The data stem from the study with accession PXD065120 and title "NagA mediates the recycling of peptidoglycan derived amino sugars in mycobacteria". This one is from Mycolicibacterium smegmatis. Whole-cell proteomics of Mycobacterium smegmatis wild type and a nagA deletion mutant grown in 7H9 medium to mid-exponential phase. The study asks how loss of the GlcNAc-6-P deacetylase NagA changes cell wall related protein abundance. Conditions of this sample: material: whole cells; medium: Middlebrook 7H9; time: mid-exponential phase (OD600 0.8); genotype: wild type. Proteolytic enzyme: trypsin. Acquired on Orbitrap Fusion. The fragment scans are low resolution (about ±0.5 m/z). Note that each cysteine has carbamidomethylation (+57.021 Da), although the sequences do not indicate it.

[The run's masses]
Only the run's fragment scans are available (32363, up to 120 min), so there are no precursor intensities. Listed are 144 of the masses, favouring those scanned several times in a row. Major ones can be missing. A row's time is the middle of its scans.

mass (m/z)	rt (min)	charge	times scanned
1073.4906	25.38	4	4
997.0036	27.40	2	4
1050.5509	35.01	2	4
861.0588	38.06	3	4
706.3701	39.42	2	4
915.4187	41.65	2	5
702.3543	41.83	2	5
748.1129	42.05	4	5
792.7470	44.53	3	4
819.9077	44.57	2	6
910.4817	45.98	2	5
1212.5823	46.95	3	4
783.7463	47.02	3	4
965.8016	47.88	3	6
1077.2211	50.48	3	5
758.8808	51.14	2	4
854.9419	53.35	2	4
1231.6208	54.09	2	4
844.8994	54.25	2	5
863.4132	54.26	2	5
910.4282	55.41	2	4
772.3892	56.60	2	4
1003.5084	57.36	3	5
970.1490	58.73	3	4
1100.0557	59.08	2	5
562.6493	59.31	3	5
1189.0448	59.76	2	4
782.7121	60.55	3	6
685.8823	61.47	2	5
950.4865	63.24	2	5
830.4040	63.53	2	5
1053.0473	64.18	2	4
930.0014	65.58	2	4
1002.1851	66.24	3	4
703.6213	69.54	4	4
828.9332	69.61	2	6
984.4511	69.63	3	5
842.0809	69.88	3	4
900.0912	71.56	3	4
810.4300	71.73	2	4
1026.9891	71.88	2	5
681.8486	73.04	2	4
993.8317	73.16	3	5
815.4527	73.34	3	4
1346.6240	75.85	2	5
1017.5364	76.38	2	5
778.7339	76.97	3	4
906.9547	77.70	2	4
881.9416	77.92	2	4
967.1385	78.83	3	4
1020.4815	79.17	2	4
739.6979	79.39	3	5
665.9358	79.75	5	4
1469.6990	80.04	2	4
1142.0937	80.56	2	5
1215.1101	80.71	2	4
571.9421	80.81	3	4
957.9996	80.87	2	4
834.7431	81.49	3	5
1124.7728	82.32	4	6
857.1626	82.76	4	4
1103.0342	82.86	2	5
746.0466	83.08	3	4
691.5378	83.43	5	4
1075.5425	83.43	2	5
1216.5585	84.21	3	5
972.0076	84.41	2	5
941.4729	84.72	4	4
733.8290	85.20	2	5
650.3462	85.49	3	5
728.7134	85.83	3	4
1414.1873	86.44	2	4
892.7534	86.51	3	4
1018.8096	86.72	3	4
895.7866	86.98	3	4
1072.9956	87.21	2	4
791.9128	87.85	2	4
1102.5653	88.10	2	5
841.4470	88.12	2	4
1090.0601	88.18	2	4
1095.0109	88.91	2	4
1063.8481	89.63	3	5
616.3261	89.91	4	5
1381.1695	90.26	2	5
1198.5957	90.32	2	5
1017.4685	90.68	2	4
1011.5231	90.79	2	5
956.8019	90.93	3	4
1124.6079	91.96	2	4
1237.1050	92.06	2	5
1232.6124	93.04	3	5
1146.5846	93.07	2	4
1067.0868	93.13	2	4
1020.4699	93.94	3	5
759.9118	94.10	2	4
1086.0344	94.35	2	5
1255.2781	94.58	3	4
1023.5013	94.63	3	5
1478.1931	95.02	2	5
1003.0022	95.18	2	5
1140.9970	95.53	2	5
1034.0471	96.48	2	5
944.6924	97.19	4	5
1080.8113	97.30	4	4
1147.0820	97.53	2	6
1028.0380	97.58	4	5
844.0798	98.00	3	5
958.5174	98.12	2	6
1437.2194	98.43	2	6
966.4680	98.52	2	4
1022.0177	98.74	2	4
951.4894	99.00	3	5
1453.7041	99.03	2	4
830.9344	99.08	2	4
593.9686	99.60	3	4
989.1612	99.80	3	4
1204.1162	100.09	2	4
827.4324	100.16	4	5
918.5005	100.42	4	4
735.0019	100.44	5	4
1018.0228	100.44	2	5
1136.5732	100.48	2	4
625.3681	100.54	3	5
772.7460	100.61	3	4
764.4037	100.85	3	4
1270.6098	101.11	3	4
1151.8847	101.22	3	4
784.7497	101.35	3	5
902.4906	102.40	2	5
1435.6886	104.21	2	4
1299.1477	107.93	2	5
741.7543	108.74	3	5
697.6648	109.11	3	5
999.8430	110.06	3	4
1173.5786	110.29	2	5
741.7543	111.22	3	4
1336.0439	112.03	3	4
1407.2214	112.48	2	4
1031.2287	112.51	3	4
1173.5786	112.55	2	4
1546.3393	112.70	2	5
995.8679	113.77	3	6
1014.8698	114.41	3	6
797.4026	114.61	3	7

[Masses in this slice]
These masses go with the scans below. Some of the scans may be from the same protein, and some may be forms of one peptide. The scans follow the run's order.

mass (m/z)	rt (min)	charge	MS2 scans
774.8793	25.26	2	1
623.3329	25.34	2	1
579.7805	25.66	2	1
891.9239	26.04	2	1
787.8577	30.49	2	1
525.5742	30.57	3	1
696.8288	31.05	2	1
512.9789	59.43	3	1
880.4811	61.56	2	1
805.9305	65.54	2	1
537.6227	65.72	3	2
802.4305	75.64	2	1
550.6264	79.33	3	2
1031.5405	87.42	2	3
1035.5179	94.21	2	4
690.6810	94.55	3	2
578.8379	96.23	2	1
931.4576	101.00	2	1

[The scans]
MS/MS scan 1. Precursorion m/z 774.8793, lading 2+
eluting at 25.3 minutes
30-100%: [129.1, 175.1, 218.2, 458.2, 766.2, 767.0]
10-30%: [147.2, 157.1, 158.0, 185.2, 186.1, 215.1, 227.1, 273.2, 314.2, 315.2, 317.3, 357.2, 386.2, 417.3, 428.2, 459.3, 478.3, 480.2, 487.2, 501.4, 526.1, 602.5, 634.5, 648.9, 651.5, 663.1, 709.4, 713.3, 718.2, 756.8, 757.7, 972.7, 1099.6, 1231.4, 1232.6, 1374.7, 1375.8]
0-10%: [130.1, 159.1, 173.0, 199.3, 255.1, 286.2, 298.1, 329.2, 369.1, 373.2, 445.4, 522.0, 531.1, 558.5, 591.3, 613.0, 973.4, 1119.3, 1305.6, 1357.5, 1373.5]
Peptide call: RSTLSGGQQGTWDR
Match confidence: near certain, 99%
Lower-ranked matches: none in contention
From: tRNA (guanine-N(7)-)-methyltransferase (trmB, I7G1F8)
Explained peaks:
a1+ 129.1
y1-H2O+ 157.1
y1+ 175.1
b2-NH3+ 227.1
y2-NH3+ 273.2
a3+ 317.3
b4+ or b9++ 458.2
b6+ 602.5
y5+ 634.5
precursor-H2O++ 766.2
b10+ 972.7
y12+ 1305.6
b13+ 1374.7
b13+ isotope 1375.8

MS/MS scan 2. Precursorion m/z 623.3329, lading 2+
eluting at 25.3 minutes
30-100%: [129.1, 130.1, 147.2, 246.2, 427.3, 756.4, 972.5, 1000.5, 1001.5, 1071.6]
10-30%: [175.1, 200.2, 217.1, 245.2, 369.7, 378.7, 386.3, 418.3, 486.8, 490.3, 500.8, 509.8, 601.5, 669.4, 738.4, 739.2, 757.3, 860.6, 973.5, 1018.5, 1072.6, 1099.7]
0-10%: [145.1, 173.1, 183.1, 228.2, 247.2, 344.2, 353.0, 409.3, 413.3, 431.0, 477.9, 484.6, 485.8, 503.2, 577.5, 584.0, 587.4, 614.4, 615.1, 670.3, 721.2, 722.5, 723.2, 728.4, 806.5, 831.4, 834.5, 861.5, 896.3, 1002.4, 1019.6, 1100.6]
Peptide call: ATGRPGESPFVK
Match confidence: near certain, 99%
Lower-ranked matches: none in contention
From: Cytochrome bc1 complex Rieske iron-sulfur subunit (qcrA, I7GD61)
Explained peaks:
y1-H2O+ 129.1
a2+ 145.1
y1+ 147.2
b2+ 173.1
y2-H2O+ 228.2
y2+ 246.2
b8++ 378.7
b4+ 386.3
b9++ 427.3
y8++ 431.0
y4+ 490.3
b10++ 500.8
y5+ 577.5
precursor-H2O++ 614.4
b7+ 669.4
b7+ isotope 670.3
a8+ 728.4
b8-H2O+ 738.4
b8-H2O+ isotope 739.2
b8+ 756.4
b8+ isotope 757.3
y8+ 860.6
y8+ isotope 861.5
b10+ 1000.5
b10+ isotope 1001.5
b11+ 1099.7
b11+ isotope 1100.6

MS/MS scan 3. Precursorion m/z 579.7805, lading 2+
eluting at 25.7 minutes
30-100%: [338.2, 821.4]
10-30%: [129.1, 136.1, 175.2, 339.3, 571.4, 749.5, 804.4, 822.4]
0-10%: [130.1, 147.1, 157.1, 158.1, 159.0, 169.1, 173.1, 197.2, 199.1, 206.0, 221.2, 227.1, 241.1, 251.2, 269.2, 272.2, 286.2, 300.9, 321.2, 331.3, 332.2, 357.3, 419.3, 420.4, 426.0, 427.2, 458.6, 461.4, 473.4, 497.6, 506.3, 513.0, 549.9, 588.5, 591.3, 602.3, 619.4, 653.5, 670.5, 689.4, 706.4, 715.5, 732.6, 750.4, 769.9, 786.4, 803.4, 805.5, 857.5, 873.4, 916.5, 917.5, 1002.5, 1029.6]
Peptide call: REGYISDYR
Match confidence: near certain, 99%
Lower-ranked matches: none in contention
From: Small ribosomal subunit protein uS8 (rpsH, A0QSG3)
Explained peaks:
a1+ 129.1
Y immonium 136.1
y1+ 175.2
b2-NH3+ 269.2
b2+ 286.2
y2-NH3+ 321.2
y2+ 338.2
b4+ 506.3
a5+ 591.3
b5-NH3+ 602.3
b5+ 619.4
b6-NH3+ 689.4
b6+ 706.4
b7-H2O+ 803.4
b7-NH3+ 804.4
b7-NH3+ isotope 805.5
b7+ 821.4
b7+ isotope 822.4
y7+ 873.4
y8+ 1002.5

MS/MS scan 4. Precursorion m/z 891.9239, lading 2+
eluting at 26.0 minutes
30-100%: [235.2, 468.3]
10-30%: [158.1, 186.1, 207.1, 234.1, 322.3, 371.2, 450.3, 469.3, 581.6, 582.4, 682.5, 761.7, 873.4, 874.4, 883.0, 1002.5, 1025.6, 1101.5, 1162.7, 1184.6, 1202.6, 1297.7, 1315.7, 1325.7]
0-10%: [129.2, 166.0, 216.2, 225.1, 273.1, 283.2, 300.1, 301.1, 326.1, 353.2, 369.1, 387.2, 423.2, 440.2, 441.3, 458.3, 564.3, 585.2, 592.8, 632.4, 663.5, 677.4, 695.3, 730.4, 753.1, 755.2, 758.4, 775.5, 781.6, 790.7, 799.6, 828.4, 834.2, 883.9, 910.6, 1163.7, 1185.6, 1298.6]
Peptide call: NANSAYHDEVTLPHSK
Match confidence: near certain, 99%
Lower-ranked matches: none in contention
From: Small ribosomal subunit protein uS8 (rpsH, A0QSG3)
Explained peaks:
y1-H2O+ 129.2
a2+ 158.1
b2+ 186.1
y2-H2O+ 216.2
y2+ 234.1
b3-NH3+ 283.2
b3+ 300.1
y3-H2O+ 353.2
b4-H2O+ 369.1
y3+ 371.2
b4+ 387.2
b5-H2O+ 440.2
y4-H2O+ 450.3
b5+ 458.3
y4+ 468.3
y4+ isotope 469.3
y5-NH3+ 564.3
y5+ 581.6
y11++ 663.5
y6+ 682.5
a7+ 730.4
b7+ 758.4
b14++ 775.5
y7+ 781.6
y14++ 799.6
b8+ 873.4
b8+ isotope 874.4
precursor-H2O++ 883.0
y8+ 910.6
b9+ 1002.5
y9+ 1025.6
b10+ 1101.5
y10+ 1162.7
y10+ isotope 1163.7
b11-H2O+ 1184.6
b11+ 1202.6
b12-H2O+ 1297.7
b12+ 1315.7
y11+ 1325.7

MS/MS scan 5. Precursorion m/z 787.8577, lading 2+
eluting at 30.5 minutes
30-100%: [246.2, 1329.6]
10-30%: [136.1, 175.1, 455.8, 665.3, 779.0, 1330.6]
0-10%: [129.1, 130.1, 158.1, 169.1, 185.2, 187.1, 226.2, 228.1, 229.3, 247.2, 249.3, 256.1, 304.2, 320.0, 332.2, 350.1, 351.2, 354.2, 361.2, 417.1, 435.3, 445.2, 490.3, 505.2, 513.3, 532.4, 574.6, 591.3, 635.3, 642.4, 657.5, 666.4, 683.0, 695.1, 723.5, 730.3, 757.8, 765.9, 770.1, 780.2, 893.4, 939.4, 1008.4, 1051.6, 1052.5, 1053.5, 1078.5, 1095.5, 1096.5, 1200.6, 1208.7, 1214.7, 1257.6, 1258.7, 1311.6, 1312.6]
Peptide call: EGYISDYRTEDAR
Match confidence: near certain, 99%
Lower-ranked matches: none in contention
From: Small ribosomal subunit protein uS8 (rpsH, A0QSG3)
Explained peaks:
Y immonium 136.1
y1-NH3+ 158.1
y1+ 175.1
b2+ 187.1
y2-H2O+ 228.1
y2-NH3+ 229.3
y2+ 246.2
b3+ 350.1
b3+ isotope 351.2
y3+ 361.2
y7++ 455.8
y4+ 490.3
y5+ 591.3
b6+ 665.3
b6+ isotope 666.4
y12++ 723.5
precursor-H2O++ 779.0
y7-NH3+ 893.4
y8-NH3+ 1008.4
y9-NH3+ 1095.5
y9-NH3+ isotope 1096.5
y10-NH3+ 1208.7
b10+ 1214.7
b11-H2O+ 1311.6
b11+ 1329.6
b11+ isotope 1330.6

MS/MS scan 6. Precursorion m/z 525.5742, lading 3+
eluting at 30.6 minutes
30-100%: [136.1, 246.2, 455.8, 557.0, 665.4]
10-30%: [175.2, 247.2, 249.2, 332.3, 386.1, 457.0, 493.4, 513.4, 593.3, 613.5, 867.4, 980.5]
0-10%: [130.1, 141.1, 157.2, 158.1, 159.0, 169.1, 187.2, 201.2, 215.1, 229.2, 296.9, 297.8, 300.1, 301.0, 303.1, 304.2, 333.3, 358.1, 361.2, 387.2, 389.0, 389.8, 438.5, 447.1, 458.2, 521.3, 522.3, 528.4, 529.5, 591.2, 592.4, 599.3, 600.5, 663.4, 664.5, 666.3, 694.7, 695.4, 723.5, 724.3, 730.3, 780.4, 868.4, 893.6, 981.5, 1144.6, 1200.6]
The same neutral mass as scan 5, at another charge and at about the same time. Shared peaks include scan 5's b2+, y1+, y2+, y3+, y5+, y7++ and y12++.
Peptide call: EGYISDYRTEDAR
Match confidence: near certain, 99%
Lower-ranked matches: none in contention
From: Small ribosomal subunit protein uS8 (rpsH, A0QSG3)
Explained peaks:
Y immonium 136.1
y1-H2O+ 157.2
a2+ 159.0
b2-H2O+ 169.1
y1+ 175.2
b2+ 187.2
y2-NH3+ 229.2
y2+ 246.2
y7+++ 304.2
y3+ 361.2
y7++ 455.8
y8++ 513.4
y9++ 557.0
y5+ 591.2
y10++ 613.5
b6+ or b11++ 665.4
y12++ 723.5

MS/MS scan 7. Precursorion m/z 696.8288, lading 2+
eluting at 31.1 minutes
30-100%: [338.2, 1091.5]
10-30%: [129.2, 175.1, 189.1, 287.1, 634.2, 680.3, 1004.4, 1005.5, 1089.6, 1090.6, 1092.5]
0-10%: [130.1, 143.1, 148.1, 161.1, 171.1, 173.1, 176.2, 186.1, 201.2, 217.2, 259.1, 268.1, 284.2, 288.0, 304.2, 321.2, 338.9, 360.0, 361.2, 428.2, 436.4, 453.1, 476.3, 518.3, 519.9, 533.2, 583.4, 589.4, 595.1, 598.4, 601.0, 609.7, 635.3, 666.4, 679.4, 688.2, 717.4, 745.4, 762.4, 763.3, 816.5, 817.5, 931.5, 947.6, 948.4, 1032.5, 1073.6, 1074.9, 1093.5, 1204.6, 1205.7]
Relative to scan 1, the neutral mass is about 156.10 Da lighter. The peaks in common include scan 1's y1+ and y5+. Shifted by that mass: scan 1's b10+ to 816.5 (b9+ here).
Peptide call: STLSGGQQGTWDR
Match confidence: near certain, 99%
Lower-ranked matches: none in contention
From: tRNA (guanine-N(7)-)-methyltransferase (trmB, I7G1F8)
Explained peaks:
a2+ 161.1
b2-H2O+ 171.1
y1+ 175.1
b2+ 189.1
b3-H2O+ 284.2
b5-H2O+ 428.2
y3+ 476.3
y5+ 634.2
y5+ isotope 635.3
y6+ 762.4
y6+ isotope 763.3
b9+ 816.5
y9+ 1004.4
y10+ 1091.5
y10+ isotope 1092.5
y11+ 1204.6
y11+ isotope 1205.7

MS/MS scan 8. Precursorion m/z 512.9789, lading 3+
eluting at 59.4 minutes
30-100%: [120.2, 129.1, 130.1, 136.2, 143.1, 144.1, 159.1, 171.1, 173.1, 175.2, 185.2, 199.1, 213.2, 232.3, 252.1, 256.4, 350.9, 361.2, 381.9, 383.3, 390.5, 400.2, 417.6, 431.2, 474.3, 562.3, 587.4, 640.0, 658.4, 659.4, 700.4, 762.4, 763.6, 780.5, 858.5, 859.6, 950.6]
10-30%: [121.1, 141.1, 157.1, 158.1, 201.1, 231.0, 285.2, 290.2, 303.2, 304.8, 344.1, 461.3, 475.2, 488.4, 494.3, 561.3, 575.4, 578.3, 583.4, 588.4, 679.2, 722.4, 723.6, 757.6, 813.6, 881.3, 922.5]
Peptide call: RLLQPATVALIADR
Match confidence: near certain, 99%
Lower-ranked matches: none in contention
From: tRNA (guanine-N(7)-)-methyltransferase (trmB, I7G1F8)
Explained peaks:
a1+ 129.1
y1-H2O+ 157.1
y1+ 175.2
b4++ 256.4
y2+ 290.2
b5++ 304.8
y3-NH3+ 344.1
y3+ 361.2
b3+ 383.3
y4+ 474.3
y4+ isotope 475.2
b4-NH3+ 494.3
y11++ 578.3
y5+ 587.4
y5+ isotope 588.4
y6+ 658.4
y7+ 757.6
b7+ 780.5
y8+ 858.5
y8+ isotope 859.6
b9+ 950.6

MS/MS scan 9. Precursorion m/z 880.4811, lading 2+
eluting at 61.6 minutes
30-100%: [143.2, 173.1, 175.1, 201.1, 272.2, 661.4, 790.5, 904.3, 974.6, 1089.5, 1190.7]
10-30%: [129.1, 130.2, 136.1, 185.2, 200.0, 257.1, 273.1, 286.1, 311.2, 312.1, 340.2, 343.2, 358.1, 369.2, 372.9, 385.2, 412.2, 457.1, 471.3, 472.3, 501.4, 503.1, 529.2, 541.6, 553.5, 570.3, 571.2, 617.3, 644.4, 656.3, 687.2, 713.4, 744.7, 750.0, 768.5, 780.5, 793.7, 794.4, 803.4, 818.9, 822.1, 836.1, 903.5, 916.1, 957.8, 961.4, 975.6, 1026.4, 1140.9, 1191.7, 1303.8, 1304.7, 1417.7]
Peptide call: TVAANLTDALEGSTLKR
Match confidence: near certain, 99%
Lower-ranked matches: none in contention
From: Cytochrome bc1 complex Rieske iron-sulfur subunit (qcrA, I7GD61)
Explained peaks:
a2+ 173.1
y1+ 175.1
b2+ 201.1
b3+ 272.2
b4+ 343.2
b6+ 570.3
y6-NH3+ 644.4
y6+ 661.4
b8-H2O+ 768.5
y15++ 780.5
y7+ 790.5
y8+ 903.5
y9+ 974.6
y9+ isotope 975.6
y10+ 1089.5
y11+ 1190.7
y11+ isotope 1191.7
y12+ 1303.8
y12+ isotope 1304.7
y13+ 1417.7

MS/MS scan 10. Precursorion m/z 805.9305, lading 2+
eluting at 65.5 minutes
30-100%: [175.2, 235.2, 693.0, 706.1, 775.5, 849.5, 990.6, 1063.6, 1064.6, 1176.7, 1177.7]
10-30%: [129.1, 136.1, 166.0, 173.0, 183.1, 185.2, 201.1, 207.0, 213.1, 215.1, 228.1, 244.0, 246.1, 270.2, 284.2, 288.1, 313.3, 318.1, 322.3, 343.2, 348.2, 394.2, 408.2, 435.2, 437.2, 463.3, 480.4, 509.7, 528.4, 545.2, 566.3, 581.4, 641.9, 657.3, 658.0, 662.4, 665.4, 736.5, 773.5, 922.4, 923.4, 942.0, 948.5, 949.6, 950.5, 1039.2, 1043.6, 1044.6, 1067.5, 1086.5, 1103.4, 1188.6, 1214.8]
Peptide call: AEPHIDVIAVEVYR
Match confidence: near certain, 99%
Lower-ranked matches: none in contention
From: tRNA (guanine-N(7)-)-methyltransferase (trmB, I7G1F8)
Explained peaks:
Y immonium 136.1
a2+ 173.0
y1+ 175.2
b2-H2O+ 183.1
b2+ 201.1
a3+ 270.2
b4+ 435.2
y3+ 437.2
y4+ 566.3
y5+ 665.4
y12++ 706.1
y6+ 736.5
y7+ 849.5
y8+ 948.5
y8+ isotope 949.6
y9+ 1063.6
y9+ isotope 1064.6
y10+ 1176.7
y10+ isotope 1177.7

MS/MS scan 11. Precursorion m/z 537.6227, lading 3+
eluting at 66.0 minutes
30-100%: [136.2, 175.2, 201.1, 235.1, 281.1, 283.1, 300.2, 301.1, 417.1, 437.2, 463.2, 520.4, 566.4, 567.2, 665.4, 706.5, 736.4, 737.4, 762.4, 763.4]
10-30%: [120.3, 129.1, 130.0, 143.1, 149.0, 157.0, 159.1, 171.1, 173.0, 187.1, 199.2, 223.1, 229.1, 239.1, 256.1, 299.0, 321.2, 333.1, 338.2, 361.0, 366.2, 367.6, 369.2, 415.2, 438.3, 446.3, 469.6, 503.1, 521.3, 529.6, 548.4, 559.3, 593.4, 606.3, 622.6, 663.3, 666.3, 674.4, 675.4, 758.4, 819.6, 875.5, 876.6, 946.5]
Same neutral mass as scan 10, in a different charge state and at about the same time. Recurring here: that scan's b2+, y1+, y3+, y4+, y5+ and y6+.
Peptide call: AEPHIDVIAVEVYR
Match confidence: near certain, 99%
Lower-ranked matches: none in contention
From: tRNA (guanine-N(7)-)-methyltransferase (trmB, I7G1F8)
Explained peaks:
Y immonium 136.2
a2+ 173.0
y1+ 175.2
b2+ 201.1
y2-NH3+ 321.2
y2+ 338.2
y3+ 437.2
b5+ or y4-H2O+ 548.4
y4+ 566.4
y4+ isotope 567.2
b6+ 663.3
y5+ 665.4
y5+ isotope 666.3
y6+ 736.4
b7+ 762.4
b7+ isotope 763.4
b8+ 875.5
b8+ isotope 876.6
b9+ 946.5

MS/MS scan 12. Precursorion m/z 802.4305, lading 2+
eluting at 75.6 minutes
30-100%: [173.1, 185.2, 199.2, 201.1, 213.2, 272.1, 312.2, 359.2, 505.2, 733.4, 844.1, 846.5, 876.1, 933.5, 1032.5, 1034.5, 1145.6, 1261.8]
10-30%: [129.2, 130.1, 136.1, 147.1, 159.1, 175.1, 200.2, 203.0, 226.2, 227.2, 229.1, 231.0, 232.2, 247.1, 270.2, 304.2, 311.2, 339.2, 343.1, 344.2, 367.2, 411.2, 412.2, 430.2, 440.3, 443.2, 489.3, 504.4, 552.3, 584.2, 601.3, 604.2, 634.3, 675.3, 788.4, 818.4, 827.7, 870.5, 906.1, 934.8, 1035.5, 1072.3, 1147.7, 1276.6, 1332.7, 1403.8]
Against scan 9, the neutral mass is about 156.10 Da lighter. Shared peaks include that scan's b2+, b3+ and b4+. Shifted by that mass: scan 9's y6+ to 505.2 (y5+ here), y7+ to 634.3 (y6+ here), y9+ to 818.4 (y8+ here), y10+ to 933.5 (y9+ here), y11+ to 1034.5 (y10+ here).
Peptide call: TVAANLTDALEGSTLK
Match confidence: near certain, 99%
Lower-ranked matches: none in contention
From: Cytochrome bc1 complex Rieske iron-sulfur subunit (qcrA, I7GD61)
Explained peaks:
y1-NH3+ 130.1
y1+ 147.1
a2+ 173.1
b2+ 201.1
b3+ 272.1
b4+ 343.1
y3-NH3+ 344.2
y4-H2O+ 430.2
b5-NH3+ 440.3
y5+ 505.2
b6-H2O+ 552.3
y6+ 634.3
y8+ 818.4
y9+ 933.5
y10+ 1034.5
y10+ isotope 1035.5
y11+ 1147.7
y12+ 1261.8
y13+ 1332.7
y14+ 1403.8

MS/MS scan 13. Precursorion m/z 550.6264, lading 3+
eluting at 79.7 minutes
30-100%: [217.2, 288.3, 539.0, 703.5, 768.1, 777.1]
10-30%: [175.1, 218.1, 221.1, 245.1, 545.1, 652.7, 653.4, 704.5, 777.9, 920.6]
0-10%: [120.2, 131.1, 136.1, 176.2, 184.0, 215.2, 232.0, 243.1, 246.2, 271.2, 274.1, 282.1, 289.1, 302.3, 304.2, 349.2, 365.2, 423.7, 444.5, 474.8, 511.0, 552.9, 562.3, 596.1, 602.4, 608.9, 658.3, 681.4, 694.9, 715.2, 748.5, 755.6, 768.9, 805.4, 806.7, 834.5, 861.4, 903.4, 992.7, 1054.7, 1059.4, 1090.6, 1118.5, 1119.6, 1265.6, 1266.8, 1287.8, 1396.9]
Peptide call: PFTLDRDFIQEIR
Match confidence: very likely, 90%
Lower-ranked matches: none in contention
From: Fatty acid synthase (MSMEI_4637, I7GCU8)
Explained peaks:
F immonium 120.2
y1+ 175.1
a2+ 217.2
b2+ 245.1
y2-NH3+ 271.2
y2+ 288.3
y8++ 539.0
y10++ 652.7
y5+ 658.3
y11-NH3++ or y11-H2O++ 694.9
y11++ 703.5
y12-H2O++ 768.1
y12++ 777.1
y6+ 805.4
y7+ 920.6

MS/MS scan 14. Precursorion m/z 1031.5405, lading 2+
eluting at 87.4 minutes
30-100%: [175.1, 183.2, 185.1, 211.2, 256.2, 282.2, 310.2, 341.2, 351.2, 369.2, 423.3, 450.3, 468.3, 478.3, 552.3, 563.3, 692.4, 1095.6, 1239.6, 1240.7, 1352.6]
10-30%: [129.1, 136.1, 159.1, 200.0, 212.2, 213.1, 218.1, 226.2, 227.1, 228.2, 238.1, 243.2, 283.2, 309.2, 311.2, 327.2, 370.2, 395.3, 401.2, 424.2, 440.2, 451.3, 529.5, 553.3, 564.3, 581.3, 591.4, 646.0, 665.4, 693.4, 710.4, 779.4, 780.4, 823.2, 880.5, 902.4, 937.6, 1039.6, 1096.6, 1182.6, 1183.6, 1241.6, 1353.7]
Peptide call: SAPLVLEIGSGTGTSTLEMAK
Match confidence: near certain, 99%
Lower-ranked matches: none in contention
From: tRNA (guanine-N(7)-)-methyltransferase (trmB, I7G1F8)
Explained peaks:
y1-H2O+ 129.1
b2+ 159.1
y2+ 218.1
a3+ 228.2
b3-H2O+ 238.1
b3+ 256.2
a4+ 341.2
b4-H2O+ 351.2
b4+ 369.2
a5+ 440.2
b5-H2O+ 450.3
b5-H2O+ isotope 451.3
b5+ 468.3
y4+ 478.3
b6-H2O+ 563.3
b6-H2O+ isotope 564.3
b6+ 581.3
y5+ 591.4
y6+ 692.4
y6+ isotope 693.4
b7+ 710.4
y7+ 779.4
y8+ or b9+ 880.5
y9+ 937.6
y11+ 1095.6
y11+ isotope 1096.6
y12+ 1182.6
y12+ isotope 1183.6
y13+ 1239.6
y13+ isotope 1240.7
y14+ 1352.6
y14+ isotope 1353.7

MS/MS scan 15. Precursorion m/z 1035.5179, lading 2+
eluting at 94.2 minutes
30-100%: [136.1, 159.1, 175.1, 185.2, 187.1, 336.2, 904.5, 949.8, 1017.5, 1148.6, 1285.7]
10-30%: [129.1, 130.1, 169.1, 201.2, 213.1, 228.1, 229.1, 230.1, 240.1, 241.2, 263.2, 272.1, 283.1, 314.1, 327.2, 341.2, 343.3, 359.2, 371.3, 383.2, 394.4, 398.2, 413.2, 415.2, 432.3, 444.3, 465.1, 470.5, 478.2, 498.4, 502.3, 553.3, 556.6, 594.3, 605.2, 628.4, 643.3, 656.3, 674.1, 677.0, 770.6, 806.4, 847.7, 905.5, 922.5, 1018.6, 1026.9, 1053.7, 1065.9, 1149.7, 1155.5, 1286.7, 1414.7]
Peptide call: GDGVDVLEHMIGSNTLTGVR
Match confidence: near certain, 99%
Lower-ranked matches: none in contention
From: tRNA (guanine-N(7)-)-methyltransferase (trmB, I7G1F8)
Explained peaks:
y1+ 175.1
b3+ 230.1
y3-NH3+ 314.1
y4-NH3+ 415.2
y4+ 432.3
b5+ 444.3
y6-H2O+ or a7+ 628.4
y12++ 643.3
b7+ 656.3
y9+ 904.5
y9+ isotope 905.5
b9+ 922.5
y18++ 949.8
y10+ 1017.5
y10+ isotope 1018.6
y11+ 1148.6
y11+ isotope 1149.7
y12+ 1285.7
y12+ isotope 1286.7
y13+ 1414.7

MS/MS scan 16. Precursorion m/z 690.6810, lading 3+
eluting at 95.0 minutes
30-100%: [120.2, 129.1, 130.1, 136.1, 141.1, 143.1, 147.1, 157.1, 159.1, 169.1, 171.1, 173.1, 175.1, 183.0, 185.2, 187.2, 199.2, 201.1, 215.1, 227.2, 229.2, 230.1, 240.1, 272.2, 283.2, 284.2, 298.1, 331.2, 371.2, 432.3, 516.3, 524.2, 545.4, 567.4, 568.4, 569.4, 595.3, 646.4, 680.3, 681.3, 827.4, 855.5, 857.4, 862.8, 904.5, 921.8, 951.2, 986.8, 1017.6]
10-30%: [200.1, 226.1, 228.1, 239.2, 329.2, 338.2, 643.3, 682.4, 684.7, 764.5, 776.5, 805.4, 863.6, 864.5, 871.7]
The same neutral mass as scan 15, at another charge. Shared peaks include that scan's b3+, y1+, y4+, y9+, y10+ and y12++.
Peptide call: GDGVDVLEHMIGSNTLTGVR
Match confidence: near certain, 99%
Lower-ranked matches: none in contention
From: tRNA (guanine-N(7)-)-methyltransferase (trmB, I7G1F8)
Explained peaks:
y1-H2O+ 157.1
b2+ 173.1
y1+ 175.1
b3+ 230.1
b4+ 329.2
y3+ 331.2
y4+ 432.3
y5+ 545.4
y12++ 643.3
y6+ 646.4
precursor-H2O+++ 684.7
y14++ 764.5
y15-H2O++ or y15-NH3++ 805.4
y16++ 871.7
y9+ 904.5
y10+ 1017.6

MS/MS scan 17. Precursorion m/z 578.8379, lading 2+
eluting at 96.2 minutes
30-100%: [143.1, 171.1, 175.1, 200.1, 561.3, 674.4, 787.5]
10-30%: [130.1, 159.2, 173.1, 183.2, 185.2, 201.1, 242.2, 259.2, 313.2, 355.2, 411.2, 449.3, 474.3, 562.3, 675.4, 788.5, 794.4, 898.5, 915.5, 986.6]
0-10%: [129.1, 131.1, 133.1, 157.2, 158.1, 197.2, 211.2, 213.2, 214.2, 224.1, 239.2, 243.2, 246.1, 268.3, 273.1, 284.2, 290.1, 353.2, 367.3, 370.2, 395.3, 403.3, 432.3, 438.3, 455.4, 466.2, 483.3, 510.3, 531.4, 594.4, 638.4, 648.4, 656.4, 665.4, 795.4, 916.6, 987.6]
Peptide call: GLAQLLSAIDR
Match confidence: near certain, 99%
Lower-ranked matches: none in contention
From: tRNA (guanine-N(7)-)-methyltransferase (trmB, I7G1F8)
Explained peaks:
a2+ 143.1
y1-H2O+ 157.2
y1-NH3+ 158.1
b2+ 171.1
y1+ 175.1
b3-H2O+ 224.1
b3+ 242.2
y2-NH3+ 273.1
y2+ 290.1
b4-NH3+ 353.2
b4+ 370.2
y3+ 403.3
y8-H2O++ 449.3
a5+ 455.4
b5-NH3+ 466.2
y4+ 474.3
b5+ 483.3
y5+ 561.3
y5+ isotope 562.3
y6-H2O+ 656.4
b7-H2O+ 665.4
y6+ 674.4
y6+ isotope 675.4
y7+ 787.5
y7+ isotope 788.5
y8-NH3+ 898.5
y8+ 915.5
y8+ isotope 916.6
y9+ 986.6
y9+ isotope 987.6

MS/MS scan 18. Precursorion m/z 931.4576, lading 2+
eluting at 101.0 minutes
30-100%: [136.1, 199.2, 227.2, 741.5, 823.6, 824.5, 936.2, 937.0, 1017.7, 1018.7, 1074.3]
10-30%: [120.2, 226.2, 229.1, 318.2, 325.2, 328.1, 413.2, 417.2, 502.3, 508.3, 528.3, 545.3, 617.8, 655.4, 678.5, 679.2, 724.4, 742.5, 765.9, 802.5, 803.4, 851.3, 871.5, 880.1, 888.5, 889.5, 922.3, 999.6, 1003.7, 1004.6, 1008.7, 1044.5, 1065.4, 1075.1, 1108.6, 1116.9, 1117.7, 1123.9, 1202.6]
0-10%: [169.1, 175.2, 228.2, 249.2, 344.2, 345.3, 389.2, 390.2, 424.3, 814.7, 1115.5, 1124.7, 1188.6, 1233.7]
Peptide call: FRPDITDELGELDWR
Match confidence: toss-up, 40%
Lower-ranked matches: another sequence or form (toss-up, 60%)
From: Aminotransferase class-III (MSMEI_6659, I7FP70), if the peptide is right
Explained peaks:
y1+ 175.2
y2-NH3+ 344.2
y7-NH3+ 871.5
y7+ 888.5
y7+ isotope 889.5
precursor-H2O++ 922.3
y8+ 1017.7
y8+ isotope 1018.7
y9-NH3+ 1115.5
y10+ 1233.7

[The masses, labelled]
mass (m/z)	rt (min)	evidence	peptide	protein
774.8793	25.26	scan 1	RSTLSGGQQGTWDR	trmB
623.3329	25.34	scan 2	ATGRPGESPFVK	qcrA
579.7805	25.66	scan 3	REGYISDYR	rpsH
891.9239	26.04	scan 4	NANSAYHDEVTLPHSK	rpsH
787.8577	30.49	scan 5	EGYISDYRTEDAR	rpsH
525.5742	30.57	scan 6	EGYISDYRTEDAR	rpsH
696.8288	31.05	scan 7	STLSGGQQGTWDR	trmB
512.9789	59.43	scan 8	RLLQPATVALIADR	trmB
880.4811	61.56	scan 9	TVAANLTDALEGSTLKR	qcrA
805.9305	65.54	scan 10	AEPHIDVIAVEVYR	trmB
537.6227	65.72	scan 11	AEPHIDVIAVEVYR	trmB
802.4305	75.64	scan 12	TVAANLTDALEGSTLK	qcrA
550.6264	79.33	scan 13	PFTLDRDFIQEIR	Fatty acid synthase (I7GCU8)
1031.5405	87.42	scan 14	SAPLVLEIGSGTGTSTLEMAK	trmB
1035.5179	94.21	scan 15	GDGVDVLEHMIGSNTLTGVR	trmB
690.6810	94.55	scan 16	GDGVDVLEHMIGSNTLTGVR	trmB
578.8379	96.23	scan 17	GLAQLLSAIDR	trmB
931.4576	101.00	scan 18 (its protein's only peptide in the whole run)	FRPDITDELGELDWR (only a guess)	Aminotransferase class-III (I7FP70), if the peptide is right (rests on one peptide)

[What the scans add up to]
- Scans 1, 7, 8, 10, 11, 14, 15, 16 and 17: 7 peptides of tRNA (guanine-N(7)-)-methyltransferase (trmB, I7G1F8). These scans cover residues 43-56, 85-119, 121-131, 142-161 and 177-190 of its 259 residues.
- Scans 2, 9 and 12: 3 peptides of Cytochrome bc1 complex Rieske iron-sulfur subunit (qcrA, I7GD61). These scans cover residues 176-192 and 257-268 of its 421 residues.
- Scans 3, 4, 5 and 6: 3 peptides of Small ribosomal subunit protein uS8 (rpsH, A0QSG3). These scans cover residues 16-31 and 42-55 of its 132 residues.